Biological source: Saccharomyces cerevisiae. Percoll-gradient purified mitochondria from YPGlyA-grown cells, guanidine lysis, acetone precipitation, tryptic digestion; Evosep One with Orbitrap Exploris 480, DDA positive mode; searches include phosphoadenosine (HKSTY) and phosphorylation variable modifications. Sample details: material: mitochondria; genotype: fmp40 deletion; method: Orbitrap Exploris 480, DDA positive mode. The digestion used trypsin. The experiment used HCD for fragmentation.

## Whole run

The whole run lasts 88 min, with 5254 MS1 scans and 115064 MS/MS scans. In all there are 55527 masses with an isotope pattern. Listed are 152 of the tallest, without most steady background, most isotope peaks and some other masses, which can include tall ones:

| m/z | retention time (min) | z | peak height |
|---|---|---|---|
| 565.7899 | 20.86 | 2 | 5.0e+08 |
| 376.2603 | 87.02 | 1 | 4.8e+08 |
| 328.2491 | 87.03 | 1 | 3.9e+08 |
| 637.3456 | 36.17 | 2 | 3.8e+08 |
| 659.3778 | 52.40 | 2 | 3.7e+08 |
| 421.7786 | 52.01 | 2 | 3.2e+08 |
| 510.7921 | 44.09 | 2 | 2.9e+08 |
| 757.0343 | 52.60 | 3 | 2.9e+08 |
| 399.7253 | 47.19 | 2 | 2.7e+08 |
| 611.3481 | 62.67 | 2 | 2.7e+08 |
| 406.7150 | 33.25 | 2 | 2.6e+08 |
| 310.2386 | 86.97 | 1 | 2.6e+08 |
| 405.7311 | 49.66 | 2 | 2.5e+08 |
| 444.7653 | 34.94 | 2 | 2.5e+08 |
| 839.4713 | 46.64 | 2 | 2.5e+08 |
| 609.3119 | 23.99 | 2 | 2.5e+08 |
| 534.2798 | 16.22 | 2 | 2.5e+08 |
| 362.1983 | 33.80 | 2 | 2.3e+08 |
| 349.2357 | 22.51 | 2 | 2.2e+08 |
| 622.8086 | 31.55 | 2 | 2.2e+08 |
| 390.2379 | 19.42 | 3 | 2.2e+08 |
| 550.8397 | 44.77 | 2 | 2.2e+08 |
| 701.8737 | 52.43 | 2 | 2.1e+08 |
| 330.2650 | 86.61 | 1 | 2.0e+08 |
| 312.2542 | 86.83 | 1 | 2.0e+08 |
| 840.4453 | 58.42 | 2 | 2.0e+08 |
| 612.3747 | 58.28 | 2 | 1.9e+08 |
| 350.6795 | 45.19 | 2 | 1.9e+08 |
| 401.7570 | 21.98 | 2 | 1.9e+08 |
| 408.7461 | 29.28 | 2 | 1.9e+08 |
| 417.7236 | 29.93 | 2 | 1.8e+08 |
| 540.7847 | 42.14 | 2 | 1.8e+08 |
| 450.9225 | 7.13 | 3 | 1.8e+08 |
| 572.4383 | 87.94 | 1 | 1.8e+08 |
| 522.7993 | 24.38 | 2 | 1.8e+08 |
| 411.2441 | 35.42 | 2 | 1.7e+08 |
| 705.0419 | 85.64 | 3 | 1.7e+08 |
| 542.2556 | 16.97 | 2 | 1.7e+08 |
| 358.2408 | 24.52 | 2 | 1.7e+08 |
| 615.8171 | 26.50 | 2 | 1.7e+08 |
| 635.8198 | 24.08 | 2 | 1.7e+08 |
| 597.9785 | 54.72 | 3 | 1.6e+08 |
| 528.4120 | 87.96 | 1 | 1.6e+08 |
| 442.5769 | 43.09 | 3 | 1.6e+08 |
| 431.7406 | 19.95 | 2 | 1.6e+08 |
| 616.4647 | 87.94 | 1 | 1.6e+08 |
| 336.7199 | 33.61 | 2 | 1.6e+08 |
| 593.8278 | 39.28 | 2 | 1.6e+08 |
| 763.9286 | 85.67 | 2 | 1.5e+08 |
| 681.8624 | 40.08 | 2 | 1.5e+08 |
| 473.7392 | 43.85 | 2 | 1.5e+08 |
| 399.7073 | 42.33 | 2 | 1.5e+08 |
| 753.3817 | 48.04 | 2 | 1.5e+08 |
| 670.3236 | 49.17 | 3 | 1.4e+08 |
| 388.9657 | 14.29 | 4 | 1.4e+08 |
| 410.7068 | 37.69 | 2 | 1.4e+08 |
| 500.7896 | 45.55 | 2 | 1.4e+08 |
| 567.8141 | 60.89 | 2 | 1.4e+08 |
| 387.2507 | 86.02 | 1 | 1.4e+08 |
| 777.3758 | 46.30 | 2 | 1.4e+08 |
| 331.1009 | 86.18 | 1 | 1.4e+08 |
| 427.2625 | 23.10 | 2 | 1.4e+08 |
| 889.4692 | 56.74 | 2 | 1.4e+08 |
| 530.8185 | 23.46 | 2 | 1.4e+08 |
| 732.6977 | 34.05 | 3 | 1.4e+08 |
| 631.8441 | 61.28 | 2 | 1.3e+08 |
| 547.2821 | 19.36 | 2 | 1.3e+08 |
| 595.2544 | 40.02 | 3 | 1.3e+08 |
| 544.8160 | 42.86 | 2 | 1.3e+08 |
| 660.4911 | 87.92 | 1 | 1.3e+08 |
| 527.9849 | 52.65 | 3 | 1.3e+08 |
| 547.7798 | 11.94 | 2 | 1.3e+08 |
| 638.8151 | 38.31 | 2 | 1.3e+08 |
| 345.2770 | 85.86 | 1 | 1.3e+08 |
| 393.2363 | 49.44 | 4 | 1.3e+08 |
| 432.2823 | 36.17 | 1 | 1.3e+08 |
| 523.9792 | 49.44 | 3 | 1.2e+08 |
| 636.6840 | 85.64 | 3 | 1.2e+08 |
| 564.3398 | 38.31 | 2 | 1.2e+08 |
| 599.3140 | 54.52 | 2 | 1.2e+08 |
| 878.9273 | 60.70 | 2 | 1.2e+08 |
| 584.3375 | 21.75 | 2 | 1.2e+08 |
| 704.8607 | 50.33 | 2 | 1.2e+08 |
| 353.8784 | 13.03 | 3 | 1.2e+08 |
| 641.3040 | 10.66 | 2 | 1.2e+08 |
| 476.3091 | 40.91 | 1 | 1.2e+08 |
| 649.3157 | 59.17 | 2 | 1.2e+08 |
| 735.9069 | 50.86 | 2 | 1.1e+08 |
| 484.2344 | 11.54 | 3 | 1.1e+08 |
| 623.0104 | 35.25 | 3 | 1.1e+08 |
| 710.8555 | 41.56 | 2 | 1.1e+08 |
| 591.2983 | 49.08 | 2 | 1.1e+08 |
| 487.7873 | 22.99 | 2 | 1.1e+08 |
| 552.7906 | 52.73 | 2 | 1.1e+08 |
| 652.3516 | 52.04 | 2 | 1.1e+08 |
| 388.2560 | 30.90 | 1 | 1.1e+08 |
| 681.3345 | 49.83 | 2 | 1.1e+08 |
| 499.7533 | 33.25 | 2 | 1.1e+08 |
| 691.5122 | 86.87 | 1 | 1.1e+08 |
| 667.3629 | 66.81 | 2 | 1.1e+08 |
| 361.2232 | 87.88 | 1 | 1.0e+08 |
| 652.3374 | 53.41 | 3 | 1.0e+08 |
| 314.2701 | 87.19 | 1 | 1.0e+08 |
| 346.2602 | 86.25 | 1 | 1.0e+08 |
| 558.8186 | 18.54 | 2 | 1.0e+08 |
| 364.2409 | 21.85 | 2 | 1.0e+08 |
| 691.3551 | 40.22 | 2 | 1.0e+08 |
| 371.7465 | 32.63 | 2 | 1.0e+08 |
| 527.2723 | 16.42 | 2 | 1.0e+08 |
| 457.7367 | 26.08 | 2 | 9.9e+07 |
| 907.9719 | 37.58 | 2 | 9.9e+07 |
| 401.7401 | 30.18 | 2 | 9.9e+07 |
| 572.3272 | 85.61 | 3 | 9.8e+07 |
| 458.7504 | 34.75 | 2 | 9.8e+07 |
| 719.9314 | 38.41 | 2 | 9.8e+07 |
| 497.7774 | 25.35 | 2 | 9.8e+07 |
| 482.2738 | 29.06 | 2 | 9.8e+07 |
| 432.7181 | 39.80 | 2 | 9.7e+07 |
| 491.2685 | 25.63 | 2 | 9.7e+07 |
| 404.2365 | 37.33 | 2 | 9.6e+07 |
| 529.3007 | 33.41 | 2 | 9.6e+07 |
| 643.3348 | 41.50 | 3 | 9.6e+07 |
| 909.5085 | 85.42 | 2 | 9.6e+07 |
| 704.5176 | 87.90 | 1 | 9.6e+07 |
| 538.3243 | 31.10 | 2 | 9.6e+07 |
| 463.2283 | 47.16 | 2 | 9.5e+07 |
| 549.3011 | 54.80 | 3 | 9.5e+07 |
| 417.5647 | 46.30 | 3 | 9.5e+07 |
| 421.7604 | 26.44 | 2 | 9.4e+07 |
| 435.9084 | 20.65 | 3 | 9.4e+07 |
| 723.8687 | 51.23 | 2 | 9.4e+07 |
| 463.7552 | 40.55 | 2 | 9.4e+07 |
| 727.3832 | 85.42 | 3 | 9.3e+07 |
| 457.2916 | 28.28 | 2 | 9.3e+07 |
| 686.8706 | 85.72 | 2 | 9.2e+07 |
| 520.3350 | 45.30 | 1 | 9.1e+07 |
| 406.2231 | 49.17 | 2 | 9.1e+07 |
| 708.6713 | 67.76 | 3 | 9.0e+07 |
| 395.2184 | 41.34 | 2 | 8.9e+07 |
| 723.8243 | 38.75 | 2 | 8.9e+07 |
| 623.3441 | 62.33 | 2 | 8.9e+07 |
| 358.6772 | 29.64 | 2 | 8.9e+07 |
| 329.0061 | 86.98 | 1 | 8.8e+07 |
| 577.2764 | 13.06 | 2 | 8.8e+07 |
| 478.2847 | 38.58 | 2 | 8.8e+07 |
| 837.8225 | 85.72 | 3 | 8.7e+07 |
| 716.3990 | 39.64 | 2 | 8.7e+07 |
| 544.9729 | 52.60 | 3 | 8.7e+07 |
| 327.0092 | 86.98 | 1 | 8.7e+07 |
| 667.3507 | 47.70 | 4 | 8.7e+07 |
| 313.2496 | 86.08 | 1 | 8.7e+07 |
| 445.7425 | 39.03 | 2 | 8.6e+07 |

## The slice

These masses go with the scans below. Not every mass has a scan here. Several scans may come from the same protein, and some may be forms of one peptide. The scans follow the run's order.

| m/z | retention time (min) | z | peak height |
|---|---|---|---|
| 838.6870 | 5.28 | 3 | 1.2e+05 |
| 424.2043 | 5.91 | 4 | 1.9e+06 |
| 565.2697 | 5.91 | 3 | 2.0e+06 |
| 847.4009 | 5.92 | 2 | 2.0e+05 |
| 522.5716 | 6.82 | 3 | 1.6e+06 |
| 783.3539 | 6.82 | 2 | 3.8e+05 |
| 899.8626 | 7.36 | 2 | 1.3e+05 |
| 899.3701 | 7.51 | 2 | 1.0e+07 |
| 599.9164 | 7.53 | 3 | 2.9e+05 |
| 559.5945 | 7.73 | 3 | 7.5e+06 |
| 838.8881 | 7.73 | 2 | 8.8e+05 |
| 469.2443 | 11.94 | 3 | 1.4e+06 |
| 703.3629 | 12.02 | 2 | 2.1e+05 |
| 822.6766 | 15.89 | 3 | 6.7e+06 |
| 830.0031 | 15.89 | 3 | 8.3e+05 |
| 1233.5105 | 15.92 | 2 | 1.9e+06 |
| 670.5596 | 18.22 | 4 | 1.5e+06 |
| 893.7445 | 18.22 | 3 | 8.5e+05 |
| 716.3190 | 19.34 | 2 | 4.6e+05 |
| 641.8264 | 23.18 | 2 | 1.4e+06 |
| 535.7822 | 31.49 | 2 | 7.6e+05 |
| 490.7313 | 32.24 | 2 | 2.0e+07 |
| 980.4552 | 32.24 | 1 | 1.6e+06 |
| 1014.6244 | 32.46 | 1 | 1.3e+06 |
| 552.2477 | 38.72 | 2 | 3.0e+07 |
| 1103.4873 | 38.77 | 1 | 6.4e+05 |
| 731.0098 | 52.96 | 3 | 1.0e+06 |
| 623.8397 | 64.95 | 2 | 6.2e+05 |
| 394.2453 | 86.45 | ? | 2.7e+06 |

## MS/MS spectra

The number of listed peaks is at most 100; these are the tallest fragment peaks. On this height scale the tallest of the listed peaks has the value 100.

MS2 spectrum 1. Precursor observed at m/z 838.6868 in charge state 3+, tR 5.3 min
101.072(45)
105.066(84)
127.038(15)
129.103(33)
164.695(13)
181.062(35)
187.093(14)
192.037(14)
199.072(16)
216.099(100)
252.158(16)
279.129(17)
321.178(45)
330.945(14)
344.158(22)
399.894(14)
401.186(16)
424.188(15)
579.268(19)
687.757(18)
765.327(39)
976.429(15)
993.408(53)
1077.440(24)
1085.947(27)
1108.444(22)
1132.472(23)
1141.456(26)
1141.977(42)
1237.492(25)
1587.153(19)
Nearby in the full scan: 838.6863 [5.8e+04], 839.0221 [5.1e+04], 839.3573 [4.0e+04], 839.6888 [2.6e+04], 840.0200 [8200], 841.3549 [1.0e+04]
Sequence: SQQGQSDDKTTTEDNNGEEESSK
Match confidence: 0.90
From: Mitochondrial intermembrane space import and assembly protein 40 (MIA40, P36046)
Annotation: 101.07 (imm(Q)), 129.10 (y1-H2O), 199.07 (b2-NH3), 216.10 (b2), 321.18 (y3), 344.16 (b3), 579.27 (y5), 765.33 (y7), 993.41 (y9), 1077.44 (y20-NH3++), 1085.95 (y20++), 1108.44 (y10), 1141.46 (y21-NH3++), 1237.49 (y11)

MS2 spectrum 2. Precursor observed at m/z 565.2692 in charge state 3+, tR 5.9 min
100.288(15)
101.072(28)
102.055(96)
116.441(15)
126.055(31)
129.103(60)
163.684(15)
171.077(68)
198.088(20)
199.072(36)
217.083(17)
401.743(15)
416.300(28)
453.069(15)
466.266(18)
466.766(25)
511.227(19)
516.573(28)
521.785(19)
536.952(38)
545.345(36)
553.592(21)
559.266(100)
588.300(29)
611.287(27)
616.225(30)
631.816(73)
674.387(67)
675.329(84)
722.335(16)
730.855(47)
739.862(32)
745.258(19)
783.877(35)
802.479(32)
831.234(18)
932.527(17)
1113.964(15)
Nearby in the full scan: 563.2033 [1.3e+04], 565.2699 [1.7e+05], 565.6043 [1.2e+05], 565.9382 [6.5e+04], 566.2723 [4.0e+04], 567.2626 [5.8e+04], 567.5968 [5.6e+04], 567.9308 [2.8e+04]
Sequence: QSESSDEEKEELRK
Match confidence: 0.99
From: Mitochondrial intermembrane space import and assembly protein 40 (MIA40, P36046)
Annotation: 101.07 (a1), 102.06 (imm(E)), 129.10 (y1-H2O), 198.09 (b2-H2O), 199.07 (b2-NH3), 217.08 (int(SE)), 401.74 (y6++), 416.30 (y3), 466.27 (y7++), 521.79 (y8-H2O++), 545.35 (y4), 559.27 (p-H2O+++), 588.30 (y9++), 616.23 (b6-H2O), 631.82 (y10++), 674.39 (y5), 675.33 (y11++), 730.86 (y12-H2O++), 739.86 (y12++), 745.26 (b7-H2O), 802.48 (y6)

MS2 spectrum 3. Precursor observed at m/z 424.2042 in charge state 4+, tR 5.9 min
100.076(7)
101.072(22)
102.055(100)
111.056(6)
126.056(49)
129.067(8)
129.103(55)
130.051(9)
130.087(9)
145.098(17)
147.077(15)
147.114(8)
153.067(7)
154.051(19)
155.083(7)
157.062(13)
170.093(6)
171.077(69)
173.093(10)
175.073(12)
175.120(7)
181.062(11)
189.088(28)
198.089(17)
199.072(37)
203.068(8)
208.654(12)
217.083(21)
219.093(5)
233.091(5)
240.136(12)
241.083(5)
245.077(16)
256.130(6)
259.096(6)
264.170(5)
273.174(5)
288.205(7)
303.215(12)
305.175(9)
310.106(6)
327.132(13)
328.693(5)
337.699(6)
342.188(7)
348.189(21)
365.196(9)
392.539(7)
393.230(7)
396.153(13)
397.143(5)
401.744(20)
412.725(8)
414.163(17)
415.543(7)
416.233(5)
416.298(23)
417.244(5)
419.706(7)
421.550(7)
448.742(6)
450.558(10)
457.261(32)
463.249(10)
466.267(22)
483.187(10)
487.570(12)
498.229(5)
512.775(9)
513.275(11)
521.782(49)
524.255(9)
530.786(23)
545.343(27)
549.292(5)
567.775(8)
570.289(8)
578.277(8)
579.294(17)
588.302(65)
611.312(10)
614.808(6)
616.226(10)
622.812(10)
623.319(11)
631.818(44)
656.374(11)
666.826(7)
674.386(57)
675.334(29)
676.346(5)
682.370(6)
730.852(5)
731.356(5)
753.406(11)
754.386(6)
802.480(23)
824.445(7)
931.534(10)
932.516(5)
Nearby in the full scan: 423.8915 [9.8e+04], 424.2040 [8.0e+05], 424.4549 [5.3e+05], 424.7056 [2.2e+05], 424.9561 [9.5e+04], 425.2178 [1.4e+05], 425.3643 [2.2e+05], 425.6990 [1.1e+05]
Same neutral mass as scan 2, at another charge and at about the same time. The peaks in common include scan 2's y4, y5, y6, y6++, y7++, y9++, y10++ and y11++.
Sequence: QSESSDEEKEELRK
Match confidence: 0.99
From: Mitochondrial intermembrane space import and assembly protein 40 (MIA40, P36046)
Annotation: 101.07 (a1), 102.06 (imm(E)), 129.10 (y1-H2O), 130.09 (y1-NH3), 147.08 (int(SS-CO)), 147.11 (y1), 157.06 (int(SS-H2O)), 175.07 (int(SS)), 189.09 (int(SE-CO)), 198.09 (b2-H2O), 199.07 (b2-NH3), 203.07 (int(SD)), 208.65 (y3++), 217.08 (int(SE)), 241.08 (int(EE-H2O)), 245.08 (int(DE)), 259.10 (int(EE)), 264.17 (y4-H2O++), 273.17 (y4++), 303.22 (y2), 327.13 (b3-H2O), 328.69 (y5-H2O++), 337.70 (y5++), 392.54 (y9+++), 393.23 (y6-NH3++), 401.74 (y6++), 414.16 (b4-H2O), 416.30 (y3), 419.71 (p-H2O++++), 421.55 (y10+++), 450.56 (y11+++), 457.26 (y7-H2O++), 466.27 (y7++), 521.78 (y8-H2O++), 530.79 (y8++), 545.34 (y4), 579.29 (y9-H2O++), 588.30 (y9++), 616.23 (b6-H2O), 622.81 (y10-H2O++), 623.32 (y10-H2O++ isotope), 631.82 (y10++), 656.37 (y5-H2O), 666.83 (y11-NH3++), 674.39 (y5), 675.33 (y11++), 730.85 (y12-H2O++), 731.36 (y12-H2O++ isotope), 802.48 (y6), 931.53 (y7)

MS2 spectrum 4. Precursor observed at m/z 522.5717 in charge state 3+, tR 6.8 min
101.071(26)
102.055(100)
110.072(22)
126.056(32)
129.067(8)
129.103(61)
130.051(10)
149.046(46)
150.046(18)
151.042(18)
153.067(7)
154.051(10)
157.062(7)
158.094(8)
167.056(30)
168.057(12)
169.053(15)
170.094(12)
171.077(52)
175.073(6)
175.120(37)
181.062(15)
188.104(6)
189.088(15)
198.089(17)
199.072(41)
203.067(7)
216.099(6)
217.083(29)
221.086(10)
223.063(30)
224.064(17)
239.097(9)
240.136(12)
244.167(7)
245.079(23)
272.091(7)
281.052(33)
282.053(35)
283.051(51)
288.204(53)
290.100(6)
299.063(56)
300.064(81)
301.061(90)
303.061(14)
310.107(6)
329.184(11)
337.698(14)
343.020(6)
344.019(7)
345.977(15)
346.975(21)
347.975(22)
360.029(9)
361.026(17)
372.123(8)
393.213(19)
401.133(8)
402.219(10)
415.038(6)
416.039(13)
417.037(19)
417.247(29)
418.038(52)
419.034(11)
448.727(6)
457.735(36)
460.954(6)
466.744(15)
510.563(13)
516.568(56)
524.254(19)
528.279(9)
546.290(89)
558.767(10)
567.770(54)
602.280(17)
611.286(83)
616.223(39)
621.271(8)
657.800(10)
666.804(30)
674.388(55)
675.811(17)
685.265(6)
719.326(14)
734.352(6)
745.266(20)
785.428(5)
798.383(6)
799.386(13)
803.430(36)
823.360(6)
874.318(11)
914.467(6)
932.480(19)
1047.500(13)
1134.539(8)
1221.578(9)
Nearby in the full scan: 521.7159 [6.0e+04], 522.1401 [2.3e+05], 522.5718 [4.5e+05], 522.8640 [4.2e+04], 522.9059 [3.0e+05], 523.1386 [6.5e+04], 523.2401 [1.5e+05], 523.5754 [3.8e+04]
Relative to scan 2, this peptide measures about 128.09 Da lighter. Moved by the same mass, divided by the ion's charge: scan 2's y3 to 288.20 (y2 here), y4 to 417.25 (y3 here), y5 to 546.29 (y4 here), y6 to 674.39 (y5 here), y6++ to 337.70 (y5++ here).
Sequence: QSESSDEEKEELR
Match confidence: 0.99
From: Mitochondrial intermembrane space import and assembly protein 40 (MIA40, P36046)
Annotation: 101.07 (a1), 102.06 (imm(E)), 157.06 (int(SS-H2O)), 158.09 (y1-NH3), 175.07 (int(SS)), 175.12 (y1), 188.10 (a2), 189.09 (int(SE-CO)), 198.09 (b2-H2O), 199.07 (b2-NH3), 203.07 (int(SD)), 216.10 (b2), 217.08 (int(SE)), 245.08 (int(DE)), 272.09 (int(SSD-H2O)), 288.20 (y2), 290.10 (int(SSD)), 329.18 (y5-NH3++), 337.70 (y5++), 393.21 (y6-H2O++), 402.22 (y6++), 417.25 (y3), 457.74 (y7-H2O++), 466.74 (y7++), 516.57 (p-H2O+++), 524.25 (y8++), 528.28 (y4-H2O), 546.29 (y4), 558.77 (y9-H2O++), 567.77 (y9++), 602.28 (y10-H2O++), 611.29 (y10++), 616.22 (b6-H2O), 666.80 (y11-H2O++), 674.39 (y5), 675.81 (y11++), 719.33 (y12++), 745.27 (b7-H2O), 785.43 (y6-H2O), 803.43 (y6), 874.32 (b8-H2O), 914.47 (y7-H2O), 932.48 (y7), 1047.50 (y8), 1134.54 (y9), 1221.58 (y10)

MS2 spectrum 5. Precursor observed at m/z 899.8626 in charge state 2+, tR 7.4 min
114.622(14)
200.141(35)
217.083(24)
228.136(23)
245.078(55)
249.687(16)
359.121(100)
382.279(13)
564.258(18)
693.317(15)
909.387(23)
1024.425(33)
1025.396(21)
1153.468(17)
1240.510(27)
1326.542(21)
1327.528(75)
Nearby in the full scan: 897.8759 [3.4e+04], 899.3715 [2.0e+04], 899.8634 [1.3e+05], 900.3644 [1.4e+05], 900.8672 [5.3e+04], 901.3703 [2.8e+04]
Sequence: DENISSEN[Deamidated]SEENTSDK
Match confidence: 0.99
From: Mitochondrial intermembrane space import and assembly protein 40 (MIA40, P36046)
Annotation: 200.14 (int(NI-CO)), 217.08 (a2), 228.14 (int(NI)), 245.08 (b2), 359.12 (b3), 564.26 (y5), 693.32 (y6), 909.39 (y8), 1024.43 (y9), 1153.47 (y10), 1240.51 (y11), 1327.53 (y12)

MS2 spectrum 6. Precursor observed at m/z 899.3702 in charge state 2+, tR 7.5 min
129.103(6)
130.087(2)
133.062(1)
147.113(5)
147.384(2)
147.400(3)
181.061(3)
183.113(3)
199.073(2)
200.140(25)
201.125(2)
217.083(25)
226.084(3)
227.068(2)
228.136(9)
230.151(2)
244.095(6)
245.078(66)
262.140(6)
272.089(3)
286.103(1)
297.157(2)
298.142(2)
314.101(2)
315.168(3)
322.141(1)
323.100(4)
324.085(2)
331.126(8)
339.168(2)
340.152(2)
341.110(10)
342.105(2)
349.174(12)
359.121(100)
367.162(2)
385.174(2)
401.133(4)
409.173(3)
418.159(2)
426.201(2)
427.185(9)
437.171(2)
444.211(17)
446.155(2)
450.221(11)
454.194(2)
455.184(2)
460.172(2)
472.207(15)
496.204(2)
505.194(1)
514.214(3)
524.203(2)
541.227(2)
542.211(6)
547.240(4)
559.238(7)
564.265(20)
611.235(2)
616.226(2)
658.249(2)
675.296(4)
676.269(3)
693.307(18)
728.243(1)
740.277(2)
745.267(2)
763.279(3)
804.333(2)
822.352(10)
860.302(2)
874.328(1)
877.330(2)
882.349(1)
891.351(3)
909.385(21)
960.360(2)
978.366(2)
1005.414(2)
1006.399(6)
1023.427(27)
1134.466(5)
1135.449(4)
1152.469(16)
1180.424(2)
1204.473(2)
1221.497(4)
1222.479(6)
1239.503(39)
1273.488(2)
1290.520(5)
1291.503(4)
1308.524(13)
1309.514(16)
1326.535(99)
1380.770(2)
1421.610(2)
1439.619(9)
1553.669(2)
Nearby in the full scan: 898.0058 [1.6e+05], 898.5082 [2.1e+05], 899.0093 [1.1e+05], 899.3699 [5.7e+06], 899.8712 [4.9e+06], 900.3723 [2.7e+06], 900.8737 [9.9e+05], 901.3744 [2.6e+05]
Against scan 5, the neutral mass is about 0.98 Da lighter. Recurring here: that scan's b2, b3, y5, y6 and y8. Moved by the same mass: scan 5's y9 to 1023.43, y10 to 1152.47, y11 to 1239.50, y12 to 1326.54.
Sequence: DENISSENSEENTSDK
Match confidence: 0.99
From: Mitochondrial intermembrane space import and assembly protein 40 (MIA40, P36046)
Annotation: 129.10 (y1-H2O), 130.09 (y1-NH3), 147.11 (y1), 183.11 (int(IS-H2O)), 200.14 (int(NI-CO)), 201.13 (int(IS)), 217.08 (a2), 226.08 (int(EN-H2O)), 227.07 (b2-H2O), 228.14 (int(NI)), 244.10 (int(EN)), 245.08 (b2), 262.14 (y2), 297.16 (int(NIS-H2O)), 315.17 (int(NIS)), 331.13 (a3), 341.11 (b3-H2O), 349.17 (y3), 359.12 (b3), 418.16 (int(SSEN)), 444.21 (a4), 450.22 (y4), 454.19 (b4-H2O), 455.18 (b4-NH3), 460.17 (int(ENSE)), 472.21 (b4), 541.23 (b5-H2O), 542.21 (b5-NH3), 547.24 (y5-NH3), 559.24 (b5), 564.27 (y5), 675.30 (y6-H2O), 693.31 (y6), 804.33 (y7-H2O), 822.35 (y7), 909.39 (y8), 1005.41 (y9-H2O), 1006.40 (y9-NH3), 1023.43 (y9), 1134.47 (y10-H2O), 1135.45 (y10-NH3), 1152.47 (y10), 1221.50 (y11-H2O), 1222.48 (y11-NH3), 1239.50 (y11), 1308.52 (y12-H2O), 1309.51 (y12-NH3), 1326.54 (y12), 1421.61 (y13-H2O), 1439.62 (y13), 1553.67 (y14)

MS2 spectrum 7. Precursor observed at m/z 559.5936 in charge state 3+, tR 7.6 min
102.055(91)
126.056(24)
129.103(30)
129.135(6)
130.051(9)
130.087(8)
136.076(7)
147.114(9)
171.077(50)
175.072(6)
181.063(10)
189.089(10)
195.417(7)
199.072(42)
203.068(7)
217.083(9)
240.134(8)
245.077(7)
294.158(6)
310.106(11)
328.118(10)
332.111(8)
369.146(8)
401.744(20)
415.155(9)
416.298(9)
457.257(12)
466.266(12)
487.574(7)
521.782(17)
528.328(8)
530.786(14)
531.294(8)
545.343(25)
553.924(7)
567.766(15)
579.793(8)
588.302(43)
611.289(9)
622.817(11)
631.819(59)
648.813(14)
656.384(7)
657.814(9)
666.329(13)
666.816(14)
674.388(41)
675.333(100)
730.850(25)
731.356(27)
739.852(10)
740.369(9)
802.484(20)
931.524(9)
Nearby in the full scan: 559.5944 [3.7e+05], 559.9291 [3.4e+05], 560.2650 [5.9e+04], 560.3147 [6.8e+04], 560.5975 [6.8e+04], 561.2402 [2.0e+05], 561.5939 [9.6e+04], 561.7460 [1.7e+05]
Relative to scan 2, the neutral mass is about 17.03 Da lighter. Shared peaks include that scan's y5, y6, y6++, y7++, y9++, y10++, y11++ and y12++.
Sequence: [Gln->pyro-Glu]-QSESSDEEKEELRK
Match confidence: 0.99
From: Mitochondrial intermembrane space import and assembly protein 40 (MIA40, P36046)
Annotation: 102.06 (imm(E)), 129.10 (y1-H2O), 130.09 (y1-NH3), 147.11 (y1), 171.08 (a2), 175.07 (int(SS)), 181.06 (b2-H2O), 189.09 (int(SE-CO)), 199.07 (b2), 203.07 (int(SD)), 217.08 (int(SE)), 245.08 (int(DE)), 310.11 (b3-H2O), 328.12 (b3), 332.11 (int(SDE)), 401.74 (y6++), 416.30 (y3), 457.26 (y7-H2O++), 466.27 (y7++), 521.78 (y8-H2O++), 530.79 (y8++), 545.34 (y4), 553.92 (p-NH3+++), 579.79 (y9-NH3++), 588.30 (y9++), 622.82 (y10-H2O++), 631.82 (y10++), 656.38 (y5-H2O), 666.33 (y11-H2O++), 666.82 (y11-NH3++), 674.39 (y5), 675.33 (y11++), 730.85 (y12-H2O++), 731.36 (y12-H2O++ isotope), 739.85 (y12++), 802.48 (y6), 931.52 (y7)

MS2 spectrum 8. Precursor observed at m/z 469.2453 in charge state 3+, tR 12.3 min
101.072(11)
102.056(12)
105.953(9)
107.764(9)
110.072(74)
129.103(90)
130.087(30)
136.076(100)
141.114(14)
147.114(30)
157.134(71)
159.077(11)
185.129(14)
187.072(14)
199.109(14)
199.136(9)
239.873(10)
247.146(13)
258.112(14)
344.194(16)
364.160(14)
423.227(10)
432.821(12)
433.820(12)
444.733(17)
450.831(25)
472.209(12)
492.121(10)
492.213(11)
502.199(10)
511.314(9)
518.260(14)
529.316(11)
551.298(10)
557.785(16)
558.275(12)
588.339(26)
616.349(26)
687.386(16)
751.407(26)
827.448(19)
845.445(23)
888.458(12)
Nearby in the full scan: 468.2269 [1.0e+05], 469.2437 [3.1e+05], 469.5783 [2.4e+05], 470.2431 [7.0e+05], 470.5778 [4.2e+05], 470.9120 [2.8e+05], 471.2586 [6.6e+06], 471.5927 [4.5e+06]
Sequence: KYPEHYAEQLK
Match confidence: 0.99
From: Mitochondrial intermembrane space import and assembly protein 40 (MIA40, P36046)
Annotation: 101.07 (imm(Q)), 102.06 (imm(E)), 110.07 (imm(H)), 129.10 (y1-H2O), 130.09 (y1-NH3), 136.08 (imm(Y)), 147.11 (y1), 444.73 (y7++), 492.21 (int(YAEQ)), 518.26 (b4), 557.79 (y9++), 588.34 (y5), 751.41 (y6), 888.46 (y7)

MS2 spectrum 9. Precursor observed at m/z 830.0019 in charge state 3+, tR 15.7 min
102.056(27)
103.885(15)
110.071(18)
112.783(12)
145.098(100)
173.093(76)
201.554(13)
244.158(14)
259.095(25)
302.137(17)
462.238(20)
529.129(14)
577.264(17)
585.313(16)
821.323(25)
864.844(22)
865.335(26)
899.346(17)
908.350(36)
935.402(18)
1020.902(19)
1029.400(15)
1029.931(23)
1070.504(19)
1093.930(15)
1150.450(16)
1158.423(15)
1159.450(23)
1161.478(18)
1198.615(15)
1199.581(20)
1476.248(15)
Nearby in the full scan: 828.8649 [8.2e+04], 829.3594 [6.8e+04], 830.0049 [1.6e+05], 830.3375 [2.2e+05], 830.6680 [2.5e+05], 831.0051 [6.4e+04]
Sequence: TAEEELSSGGEQSPENEDDNNSK and a sodium ion in place of a proton (+21.982 Da), position not fixed by the fragments
Match confidence: 0.40
From: Mitochondrial intermembrane space import and assembly protein 40 (MIA40, P36046), if the peptide is right
Annotation: 102.06 (imm(E)), 145.10 (a2), 173.09 (b2), 259.10 (int(EE)), 302.14 (b3), 462.24 (y4), 577.26 (y5), 821.32 (y7), 864.84 (y16++), 899.35 (y17-H2O++), 908.35 (y17++), 1020.90 (y19-NH3++), 1029.40 (y19++), 1093.93 (y20++), 1161.48 (y10)

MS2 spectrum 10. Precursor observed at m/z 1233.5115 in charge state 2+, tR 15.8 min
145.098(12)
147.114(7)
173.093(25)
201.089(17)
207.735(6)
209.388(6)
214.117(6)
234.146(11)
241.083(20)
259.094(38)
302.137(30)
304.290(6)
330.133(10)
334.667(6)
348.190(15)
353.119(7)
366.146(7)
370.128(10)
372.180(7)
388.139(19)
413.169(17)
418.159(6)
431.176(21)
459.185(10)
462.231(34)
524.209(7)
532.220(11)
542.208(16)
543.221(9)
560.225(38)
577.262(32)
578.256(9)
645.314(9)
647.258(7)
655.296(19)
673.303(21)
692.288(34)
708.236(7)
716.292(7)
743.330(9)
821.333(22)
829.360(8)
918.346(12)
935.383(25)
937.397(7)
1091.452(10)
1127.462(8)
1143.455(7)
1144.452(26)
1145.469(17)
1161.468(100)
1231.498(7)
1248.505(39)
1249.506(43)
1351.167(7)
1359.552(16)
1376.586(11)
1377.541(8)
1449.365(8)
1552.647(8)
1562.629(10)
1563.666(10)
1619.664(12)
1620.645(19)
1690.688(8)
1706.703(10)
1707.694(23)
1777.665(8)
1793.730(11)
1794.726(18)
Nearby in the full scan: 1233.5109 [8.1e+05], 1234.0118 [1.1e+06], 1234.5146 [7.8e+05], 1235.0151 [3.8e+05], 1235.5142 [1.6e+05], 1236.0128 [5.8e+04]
Sequence: TAEEELSSGGEQSPENEDDNNSK
Match confidence: 0.99
From: Mitochondrial intermembrane space import and assembly protein 40 (MIA40, P36046)
Annotation: 145.10 (a2), 147.11 (y1), 173.09 (b2), 201.09 (int(AE)), 234.15 (y2), 241.08 (int(EE-H2O)), 259.09 (int(EE)), 302.14 (b3), 330.13 (int(AEE)), 348.19 (y3), 370.13 (int(EEE-H2O)), 372.18 (int(EEL)), 388.14 (int(EEE)), 413.17 (b4-H2O), 431.18 (b4), 462.23 (y4), 542.21 (b5-H2O), 560.23 (b5), 577.26 (y5), 645.31 (a6), 655.30 (b6-H2O), 673.30 (b6), 692.29 (y6), 821.33 (y7), 829.36 (b8-H2O), 918.35 (y8-NH3), 935.38 (y8), 1143.46 (y10-H2O), 1144.45 (y10-NH3), 1161.47 (y10), 1231.50 (y11-NH3), 1248.51 (y11), 1249.51 (y11 isotope), 1359.55 (y12-NH3), 1376.59 (y12), 1562.63 (y14), 1619.66 (y15), 1706.70 (y16), 1793.73 (y17), 1794.73 (y17 isotope)

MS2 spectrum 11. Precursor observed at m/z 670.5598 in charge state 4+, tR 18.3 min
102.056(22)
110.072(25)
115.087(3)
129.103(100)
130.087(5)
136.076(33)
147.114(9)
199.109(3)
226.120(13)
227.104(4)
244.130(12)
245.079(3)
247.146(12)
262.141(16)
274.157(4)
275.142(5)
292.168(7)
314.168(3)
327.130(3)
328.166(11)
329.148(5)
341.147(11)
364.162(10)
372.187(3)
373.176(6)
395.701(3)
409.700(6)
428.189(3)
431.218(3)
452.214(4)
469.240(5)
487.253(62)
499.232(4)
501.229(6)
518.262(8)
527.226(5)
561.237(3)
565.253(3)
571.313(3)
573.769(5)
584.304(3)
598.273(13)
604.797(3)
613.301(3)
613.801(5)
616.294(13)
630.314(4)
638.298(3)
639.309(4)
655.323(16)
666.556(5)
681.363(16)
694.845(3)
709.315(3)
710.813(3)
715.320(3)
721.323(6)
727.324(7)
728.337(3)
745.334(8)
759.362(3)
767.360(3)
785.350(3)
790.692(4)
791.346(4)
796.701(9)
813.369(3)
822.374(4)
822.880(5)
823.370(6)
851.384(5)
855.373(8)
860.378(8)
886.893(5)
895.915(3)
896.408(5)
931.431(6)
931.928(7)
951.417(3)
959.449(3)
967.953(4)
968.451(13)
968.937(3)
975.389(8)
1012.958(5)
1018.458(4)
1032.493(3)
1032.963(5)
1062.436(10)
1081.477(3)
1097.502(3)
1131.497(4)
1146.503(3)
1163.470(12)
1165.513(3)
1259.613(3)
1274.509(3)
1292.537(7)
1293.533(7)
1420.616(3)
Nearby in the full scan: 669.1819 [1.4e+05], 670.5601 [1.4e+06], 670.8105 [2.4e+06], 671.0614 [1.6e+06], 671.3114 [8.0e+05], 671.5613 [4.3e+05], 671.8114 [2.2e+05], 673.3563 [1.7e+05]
Relative to scan 8, this peptide measures about 1273.50 Da heavier. Shared peaks include that scan's b4 and y1. Moved by the same mass, divided by the ion's charge: that scan's y7++ to 1081.48 (y18++ here).
Sequence: KYPEHYAEQLKETSDDEEPQDK
Match confidence: 0.99
From: Mitochondrial intermembrane space import and assembly protein 40 (MIA40, P36046)
Annotation: 102.06 (imm(E)), 110.07 (imm(H)), 129.10 (y1-H2O), 130.09 (y1-NH3), 136.08 (imm(Y)), 147.11 (y1), 199.11 (int(PE-CO)), 226.12 (int(PQ)), 227.10 (int(PE)), 244.13 (y4++), 245.08 (int(DE)), 262.14 (y2), 274.16 (b2-H2O), 275.14 (b2-NH3), 292.17 (b2), 328.17 (b5++), 329.15 (int(AEQ)), 341.15 (int(PQD)), 364.16 (y6-H2O++), 372.19 (b3-NH3), 373.18 (y6++), 409.70 (b6++), 469.24 (y4-H2O), 487.25 (y4), 501.23 (b4-NH3), 518.26 (b4), 527.23 (int(YPEH)), 565.25 (b9-NH3++), 573.77 (b9++), 598.27 (y5-H2O), 616.29 (y5), 630.31 (b10++), 638.30 (b5-NH3), 655.32 (b5), 710.81 (y12++), 721.32 (y18+++), 727.32 (y6-H2O), 745.33 (y6), 767.36 (y13++), 796.70 (y20+++), 822.37 (y14-H2O++), 822.88 (y14-NH3++), 860.38 (y7), 886.89 (y15-H2O++), 895.92 (y15++), 896.41 (y15++ isotope), 931.43 (y16++), 931.93 (y16++ isotope), 959.45 (b16-NH3++), 967.95 (b16++), 975.39 (y8), 1012.96 (y17++), 1018.46 (b8), 1062.44 (y9), 1081.48 (y18++), 1146.50 (b9), 1163.47 (y10), 1259.61 (b10), 1274.51 (y11-H2O), 1292.54 (y11), 1293.53 (y11 isotope), 1420.62 (y12)

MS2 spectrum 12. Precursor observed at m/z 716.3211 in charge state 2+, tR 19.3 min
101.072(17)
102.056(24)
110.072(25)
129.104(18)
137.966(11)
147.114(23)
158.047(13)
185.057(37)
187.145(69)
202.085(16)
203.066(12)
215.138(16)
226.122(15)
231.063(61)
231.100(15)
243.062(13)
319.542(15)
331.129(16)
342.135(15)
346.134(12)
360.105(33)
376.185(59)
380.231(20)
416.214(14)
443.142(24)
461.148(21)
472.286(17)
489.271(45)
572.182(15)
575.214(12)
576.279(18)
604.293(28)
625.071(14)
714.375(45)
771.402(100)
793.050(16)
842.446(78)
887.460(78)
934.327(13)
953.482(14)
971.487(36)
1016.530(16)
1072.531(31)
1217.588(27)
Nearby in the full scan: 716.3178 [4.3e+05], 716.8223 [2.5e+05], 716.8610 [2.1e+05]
Sequence: N[Deamidated]DETEAGPQLGGDK
Match confidence: 0.98
From: Mitochondrial intermembrane space import and assembly protein 40 (MIA40, P36046)
Annotation: 101.07 (imm(Q)), 102.06 (imm(E)), 129.10 (y1-H2O), 147.11 (y1), 203.07 (a2), 226.12 (int(PQ)), 231.06 (b2), 231.10 (int(ET)), 360.11 (b3), 376.19 (y4), 443.14 (b4-H2O), 461.15 (b4), 489.27 (y5), 572.18 (b5-H2O), 714.38 (y7), 771.40 (y8), 842.45 (y9), 953.48 (y10-H2O), 971.49 (y10), 1072.53 (y11)

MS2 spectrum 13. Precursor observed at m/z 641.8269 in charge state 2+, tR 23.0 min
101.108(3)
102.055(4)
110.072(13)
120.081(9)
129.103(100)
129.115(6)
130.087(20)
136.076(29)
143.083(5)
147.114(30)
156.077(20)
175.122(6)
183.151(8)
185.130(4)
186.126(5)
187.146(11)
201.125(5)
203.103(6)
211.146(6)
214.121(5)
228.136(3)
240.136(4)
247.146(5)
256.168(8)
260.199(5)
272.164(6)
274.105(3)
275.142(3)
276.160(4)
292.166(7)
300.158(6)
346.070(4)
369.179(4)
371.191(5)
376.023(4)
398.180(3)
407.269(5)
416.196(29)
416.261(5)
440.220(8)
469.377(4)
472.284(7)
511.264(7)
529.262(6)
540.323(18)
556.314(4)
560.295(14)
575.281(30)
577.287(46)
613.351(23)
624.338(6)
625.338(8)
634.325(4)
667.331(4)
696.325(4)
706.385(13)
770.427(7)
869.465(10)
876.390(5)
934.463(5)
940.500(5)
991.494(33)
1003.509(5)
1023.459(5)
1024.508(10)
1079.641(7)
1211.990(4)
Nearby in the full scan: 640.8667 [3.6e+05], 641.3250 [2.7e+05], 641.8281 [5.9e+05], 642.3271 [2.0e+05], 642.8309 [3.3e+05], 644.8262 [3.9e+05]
Sequence: YKGNNPSDFIK
Match confidence: 0.99
From: Putative N-terminal acetyltransferase 2 (NAT2, P37293)
Annotation: 101.11 (imm(K)), 120.08 (imm(F)), 129.10 (y1-H2O), 130.09 (y1-NH3), 136.08 (imm(Y)), 147.11 (y1), 260.20 (y2), 275.14 (b2-NH3), 292.17 (b2), 407.27 (y3), 560.30 (y10++), 577.29 (b5), 706.39 (y6), 876.39 (b8), 934.46 (y8), 991.49 (y9), 1023.46 (b9)

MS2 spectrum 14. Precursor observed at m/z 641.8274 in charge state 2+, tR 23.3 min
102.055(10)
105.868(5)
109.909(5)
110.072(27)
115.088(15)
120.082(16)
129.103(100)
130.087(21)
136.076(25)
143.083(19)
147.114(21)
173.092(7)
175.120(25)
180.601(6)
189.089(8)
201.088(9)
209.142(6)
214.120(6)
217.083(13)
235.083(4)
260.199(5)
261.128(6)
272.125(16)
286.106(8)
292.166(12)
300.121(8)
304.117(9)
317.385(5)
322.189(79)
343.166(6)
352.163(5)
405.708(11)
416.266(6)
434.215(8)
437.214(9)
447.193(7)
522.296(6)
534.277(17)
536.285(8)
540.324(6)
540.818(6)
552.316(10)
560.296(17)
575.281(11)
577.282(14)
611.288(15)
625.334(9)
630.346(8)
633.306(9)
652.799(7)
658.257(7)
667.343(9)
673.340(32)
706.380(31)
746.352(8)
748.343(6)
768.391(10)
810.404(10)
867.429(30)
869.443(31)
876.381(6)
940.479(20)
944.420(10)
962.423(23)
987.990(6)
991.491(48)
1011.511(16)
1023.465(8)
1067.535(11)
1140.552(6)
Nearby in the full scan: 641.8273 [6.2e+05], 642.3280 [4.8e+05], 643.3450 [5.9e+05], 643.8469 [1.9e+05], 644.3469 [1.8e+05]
Same precursor as scan 13 and at about the same time. Shared peaks include that scan's b5, b8, b9, y1, y2, y6, y9 and y10++.
Sequence: YKGNNPSDFIK
Match confidence: 0.99
From: Putative N-terminal acetyltransferase 2 (NAT2, P37293)
Annotation: 120.08 (imm(F)), 129.10 (y1-H2O), 130.09 (y1-NH3), 136.08 (imm(Y)), 147.11 (y1), 260.20 (y2), 292.17 (b2), 300.12 (int(PSD)), 447.19 (int(PSDF)), 522.30 (y4), 560.30 (y10++), 577.28 (b5), 633.31 (p-NH3++), 706.38 (y6), 876.38 (b8), 991.49 (y9), 1023.47 (b9)

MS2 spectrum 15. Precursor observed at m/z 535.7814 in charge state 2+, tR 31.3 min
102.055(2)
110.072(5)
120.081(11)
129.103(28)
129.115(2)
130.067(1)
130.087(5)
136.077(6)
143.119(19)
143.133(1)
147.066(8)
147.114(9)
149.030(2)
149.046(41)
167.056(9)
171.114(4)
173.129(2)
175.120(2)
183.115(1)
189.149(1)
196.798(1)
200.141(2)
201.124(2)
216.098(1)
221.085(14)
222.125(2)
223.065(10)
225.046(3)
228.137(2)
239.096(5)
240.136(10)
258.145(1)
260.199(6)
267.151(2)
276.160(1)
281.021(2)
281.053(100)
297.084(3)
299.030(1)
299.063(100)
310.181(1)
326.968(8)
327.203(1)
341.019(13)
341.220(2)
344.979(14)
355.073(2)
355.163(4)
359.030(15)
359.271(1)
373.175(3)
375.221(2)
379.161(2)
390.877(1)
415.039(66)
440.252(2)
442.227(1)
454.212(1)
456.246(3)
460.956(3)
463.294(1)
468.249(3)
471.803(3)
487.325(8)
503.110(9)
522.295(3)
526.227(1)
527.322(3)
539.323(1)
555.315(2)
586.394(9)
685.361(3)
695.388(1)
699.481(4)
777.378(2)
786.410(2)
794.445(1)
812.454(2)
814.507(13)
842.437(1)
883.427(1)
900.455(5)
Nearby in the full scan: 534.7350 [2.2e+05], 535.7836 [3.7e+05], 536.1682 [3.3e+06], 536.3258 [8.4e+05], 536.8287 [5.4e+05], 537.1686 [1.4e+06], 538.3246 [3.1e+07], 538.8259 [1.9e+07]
Sequence: AVNTYFVEK
Match confidence: 0.90
From: Cytochrome c oxidase subunit 13, mitochondrial (COX13, P32799)
Annotation: 102.06 (imm(E)), 120.08 (imm(F)), 129.10 (y1-H2O), 130.09 (y1-NH3), 136.08 (imm(Y)), 143.12 (a2), 147.11 (y1), 171.11 (b2), 258.15 (y2-H2O), 267.15 (b3-H2O), 276.16 (y2), 375.22 (y3), 522.30 (y4), 685.36 (y5), 786.41 (y6), 883.43 (y7-NH3), 900.46 (y7)

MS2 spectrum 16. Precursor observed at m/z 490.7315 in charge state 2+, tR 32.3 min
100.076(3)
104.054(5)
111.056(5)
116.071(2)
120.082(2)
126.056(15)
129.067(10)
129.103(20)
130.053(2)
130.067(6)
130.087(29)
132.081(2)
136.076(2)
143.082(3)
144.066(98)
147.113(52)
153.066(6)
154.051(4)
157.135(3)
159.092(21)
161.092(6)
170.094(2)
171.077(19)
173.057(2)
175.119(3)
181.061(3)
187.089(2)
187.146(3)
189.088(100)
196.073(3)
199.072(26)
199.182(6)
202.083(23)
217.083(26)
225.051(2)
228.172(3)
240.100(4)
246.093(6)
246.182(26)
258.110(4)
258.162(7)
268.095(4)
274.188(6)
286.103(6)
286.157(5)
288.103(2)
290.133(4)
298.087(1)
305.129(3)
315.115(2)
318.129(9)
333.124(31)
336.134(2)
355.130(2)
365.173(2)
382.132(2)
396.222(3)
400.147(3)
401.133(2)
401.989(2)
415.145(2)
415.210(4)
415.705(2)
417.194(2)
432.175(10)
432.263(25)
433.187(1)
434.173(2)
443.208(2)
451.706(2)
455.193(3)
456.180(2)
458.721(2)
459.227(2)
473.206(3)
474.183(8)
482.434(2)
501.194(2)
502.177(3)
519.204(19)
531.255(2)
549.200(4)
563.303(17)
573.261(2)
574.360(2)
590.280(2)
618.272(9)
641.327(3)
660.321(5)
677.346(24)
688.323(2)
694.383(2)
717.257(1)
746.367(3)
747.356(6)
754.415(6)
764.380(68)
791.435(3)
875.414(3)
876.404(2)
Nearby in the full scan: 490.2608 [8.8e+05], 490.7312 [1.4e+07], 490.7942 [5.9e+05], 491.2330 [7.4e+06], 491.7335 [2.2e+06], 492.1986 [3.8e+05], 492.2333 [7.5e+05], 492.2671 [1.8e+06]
Sequence: DTSNMWVK
Match confidence: 0.99
From: Cytochrome c oxidase subunit 13, mitochondrial (COX13, P32799)
Annotation: 104.05 (imm(M)), 129.10 (y1-H2O), 130.09 (y1-NH3), 147.11 (y1), 159.09 (imm(W)), 189.09 (a2), 199.07 (b2-H2O), 202.08 (int(SN)), 217.08 (b2), 228.17 (y2-H2O), 246.09 (int(NM)), 246.18 (y2), 258.16 (int(WV-CO)), 286.10 (b3-H2O), 286.16 (int(WV)), 290.13 (int(MW-CO)), 315.12 (int(SNM-H2O)), 318.13 (int(MW)), 333.12 (int(SNM)), 400.15 (b4-H2O), 401.13 (b4-NH3), 417.19 (int(MWV)), 432.18 (int(NMW)), 432.26 (y3), 434.17 (int(TSNM)), 519.20 (int(SNMW)), 549.20 (b5), 563.30 (y4), 660.32 (y5-NH3), 677.35 (y5), 746.37 (y6-H2O), 747.36 (y6-NH3), 764.38 (y6)

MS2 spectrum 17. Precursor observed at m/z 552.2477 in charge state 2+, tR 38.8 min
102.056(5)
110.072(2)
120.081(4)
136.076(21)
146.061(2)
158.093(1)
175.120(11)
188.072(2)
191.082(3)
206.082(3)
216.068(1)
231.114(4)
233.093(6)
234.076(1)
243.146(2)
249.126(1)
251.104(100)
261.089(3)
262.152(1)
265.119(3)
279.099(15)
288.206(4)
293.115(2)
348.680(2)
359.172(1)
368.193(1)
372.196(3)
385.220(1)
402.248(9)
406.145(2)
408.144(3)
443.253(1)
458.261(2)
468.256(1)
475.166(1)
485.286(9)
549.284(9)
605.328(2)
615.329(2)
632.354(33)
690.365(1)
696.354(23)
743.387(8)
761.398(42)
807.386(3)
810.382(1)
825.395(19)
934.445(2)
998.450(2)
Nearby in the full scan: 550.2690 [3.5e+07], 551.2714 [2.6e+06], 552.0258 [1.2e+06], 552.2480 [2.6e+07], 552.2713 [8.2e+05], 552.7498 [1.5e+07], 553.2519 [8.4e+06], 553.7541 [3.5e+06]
Sequence: DYEFM[Oxidation]NIR
Match confidence: 0.99
From: Cytochrome c oxidase subunit 13, mitochondrial (COX13, P32799)
Annotation: 102.06 (imm(E)), 120.08 (imm(F)), 136.08 (imm(Y)), 158.09 (y1-NH3), 175.12 (y1), 251.10 (a2), 261.09 (b2-H2O), 265.12 (int(YE-CO)), 279.10 (b2), 288.21 (y2), 293.12 (int(YE)), 348.68 (y5++), 385.22 (y3-NH3), 402.25 (y3), 408.14 (b3), 485.29 (y4-CH4SO), 549.28 (y4), 632.35 (y5-CH4SO), 696.35 (y5), 761.40 (y6-CH4SO), 807.39 (y6-H2O), 825.40 (y6)

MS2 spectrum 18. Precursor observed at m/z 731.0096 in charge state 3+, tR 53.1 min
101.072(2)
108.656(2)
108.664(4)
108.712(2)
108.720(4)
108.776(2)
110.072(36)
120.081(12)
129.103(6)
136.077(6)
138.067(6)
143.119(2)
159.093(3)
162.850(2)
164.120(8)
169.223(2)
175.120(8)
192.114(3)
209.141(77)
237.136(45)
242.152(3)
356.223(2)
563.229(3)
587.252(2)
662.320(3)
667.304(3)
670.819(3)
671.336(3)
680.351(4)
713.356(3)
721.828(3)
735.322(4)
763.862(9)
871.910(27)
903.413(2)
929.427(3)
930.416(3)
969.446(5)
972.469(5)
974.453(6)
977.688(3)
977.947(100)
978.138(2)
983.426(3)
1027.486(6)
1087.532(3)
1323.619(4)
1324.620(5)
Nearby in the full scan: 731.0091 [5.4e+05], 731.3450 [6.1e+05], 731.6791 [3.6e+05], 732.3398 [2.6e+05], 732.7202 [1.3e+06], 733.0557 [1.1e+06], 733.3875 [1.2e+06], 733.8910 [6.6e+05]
Sequence: HVPDSEWPRDYEFMNIR
Match confidence: 0.99
From: Cytochrome c oxidase subunit 13, mitochondrial (COX13, P32799)
Annotation: 110.07 (imm(H)), 120.08 (imm(F)), 136.08 (imm(Y)), 159.09 (imm(W)), 175.12 (y1), 209.14 (a2), 237.14 (b2), 662.32 (y10-NH3++), 670.82 (y10++), 680.35 (y5), 763.86 (y11++), 871.91 (y13++), 929.43 (y14++), 930.42 (b8-H2O), 969.45 (y15-NH3++), 972.47 (y7), 977.95 (y15++), 1027.49 (y16++), 1323.62 (y10-NH3), 1324.62 (y10-NH3 isotope)

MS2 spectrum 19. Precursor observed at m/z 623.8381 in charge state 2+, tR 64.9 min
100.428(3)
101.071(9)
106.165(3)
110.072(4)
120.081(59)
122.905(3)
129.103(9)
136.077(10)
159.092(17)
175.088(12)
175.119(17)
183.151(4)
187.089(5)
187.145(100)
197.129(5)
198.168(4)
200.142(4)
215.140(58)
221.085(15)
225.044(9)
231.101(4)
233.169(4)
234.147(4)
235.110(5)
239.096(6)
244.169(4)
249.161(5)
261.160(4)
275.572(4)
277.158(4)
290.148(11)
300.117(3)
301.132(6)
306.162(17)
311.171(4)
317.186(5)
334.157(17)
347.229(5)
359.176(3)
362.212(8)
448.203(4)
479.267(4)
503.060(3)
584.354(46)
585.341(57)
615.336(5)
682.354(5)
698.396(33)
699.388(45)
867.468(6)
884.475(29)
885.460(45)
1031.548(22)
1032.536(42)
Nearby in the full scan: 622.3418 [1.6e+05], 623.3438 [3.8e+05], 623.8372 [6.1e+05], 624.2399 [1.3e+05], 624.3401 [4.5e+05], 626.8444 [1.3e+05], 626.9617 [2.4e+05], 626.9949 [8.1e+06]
Sequence: TLFWNPVVN[Deamidated]R
Match confidence: 0.98
From: Cytochrome c oxidase subunit 13, mitochondrial (COX13, P32799)
Annotation: 120.08 (imm(F)), 159.09 (imm(W)), 175.12 (y1), 187.15 (a2), 197.13 (b2-H2O), 215.14 (b2), 233.17 (int(LF-CO)), 261.16 (int(LF)), 290.15 (y2), 301.13 (int(WN)), 306.16 (int(FW-CO)), 311.17 (int(NPV)), 334.16 (int(FW)), 362.21 (b3), 448.20 (int(FWN)), 585.34 (y5), 615.34 (p-NH3++), 682.35 (y6-NH3), 699.39 (y6), 885.46 (y7), 1032.54 (y8)

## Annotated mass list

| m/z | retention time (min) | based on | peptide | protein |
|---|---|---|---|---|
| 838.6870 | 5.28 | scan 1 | SQQGQSDDKTTTEDNNGEEESSK | MIA40 |
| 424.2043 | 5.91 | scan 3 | QSESSDEEKEELRK | MIA40 |
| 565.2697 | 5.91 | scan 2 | QSESSDEEKEELRK | MIA40 |
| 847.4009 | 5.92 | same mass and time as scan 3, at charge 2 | QSESSDEEKEELRK | MIA40 |
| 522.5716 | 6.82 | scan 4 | QSESSDEEKEELR | MIA40 |
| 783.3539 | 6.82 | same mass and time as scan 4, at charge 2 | QSESSDEEKEELR | MIA40 |
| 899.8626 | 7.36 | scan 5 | DENISSEN[Deamidated]SEENTSDK | MIA40 |
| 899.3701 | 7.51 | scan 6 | DENISSENSEENTSDK | MIA40 |
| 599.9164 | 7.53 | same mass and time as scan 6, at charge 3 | DENISSENSEENTSDK | MIA40 |
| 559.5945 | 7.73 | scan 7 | [Gln->pyro-Glu]-QSESSDEEKEELRK | MIA40 |
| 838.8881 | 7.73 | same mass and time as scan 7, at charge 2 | [Gln->pyro-Glu]-QSESSDEEKEELRK | MIA40 |
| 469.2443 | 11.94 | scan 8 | KYPEHYAEQLK | MIA40 |
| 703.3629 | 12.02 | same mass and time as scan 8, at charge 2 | KYPEHYAEQLK | MIA40 |
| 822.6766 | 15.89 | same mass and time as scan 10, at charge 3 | TAEEELSSGGEQSPENEDDNNSK | MIA40 |
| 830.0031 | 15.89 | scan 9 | TAEEELSSGGEQSPENEDDNNSK plus a sodium ion in place of a proton (+21.982 Da), site not determined (only a guess) | MIA40, if the peptide is right |
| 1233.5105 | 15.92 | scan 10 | TAEEELSSGGEQSPENEDDNNSK | MIA40 |
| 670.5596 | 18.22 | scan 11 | KYPEHYAEQLKETSDDEEPQDK | MIA40 |
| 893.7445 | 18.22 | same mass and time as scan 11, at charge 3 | KYPEHYAEQLKETSDDEEPQDK | MIA40 |
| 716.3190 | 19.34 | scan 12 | N[Deamidated]DETEAGPQLGGDK | MIA40 |
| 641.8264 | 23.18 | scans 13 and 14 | YKGNNPSDFIK | NAT2 |
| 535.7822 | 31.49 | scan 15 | AVNTYFVEK | COX13 |
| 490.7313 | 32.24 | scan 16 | DTSNMWVK | COX13 |
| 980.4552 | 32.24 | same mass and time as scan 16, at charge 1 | DTSNMWVK | COX13 |
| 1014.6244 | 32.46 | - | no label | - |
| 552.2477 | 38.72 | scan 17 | DYEFM[Oxidation]NIR | COX13 |
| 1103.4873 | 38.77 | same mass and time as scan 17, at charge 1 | DYEFM[Oxidation]NIR | COX13 |
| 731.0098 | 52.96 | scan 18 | HVPDSEWPRDYEFMNIR | COX13 |
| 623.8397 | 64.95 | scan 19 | TLFWNPVVN[Deamidated]R | COX13 |
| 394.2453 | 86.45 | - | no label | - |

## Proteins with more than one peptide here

- Scans 1, 2, 3, 4, 5, 6, 7, 8, 10, 11 and 12: 8 peptides of Mitochondrial intermembrane space import and assembly protein 40 (MIA40, P36046). These scans cover residues 82-104, 116-129, 182-197, 219-241, 253-266 and 343-364 of its 403 residues. Scan 9 may belong here too.
- Scans 15, 16, 17, 18 and 19: 5 peptides of Cytochrome c oxidase subunit 13, mitochondrial (COX13, P32799). These scans cover residues 46-53, 67-75, 86-102 and 114-123 of its 129 residues.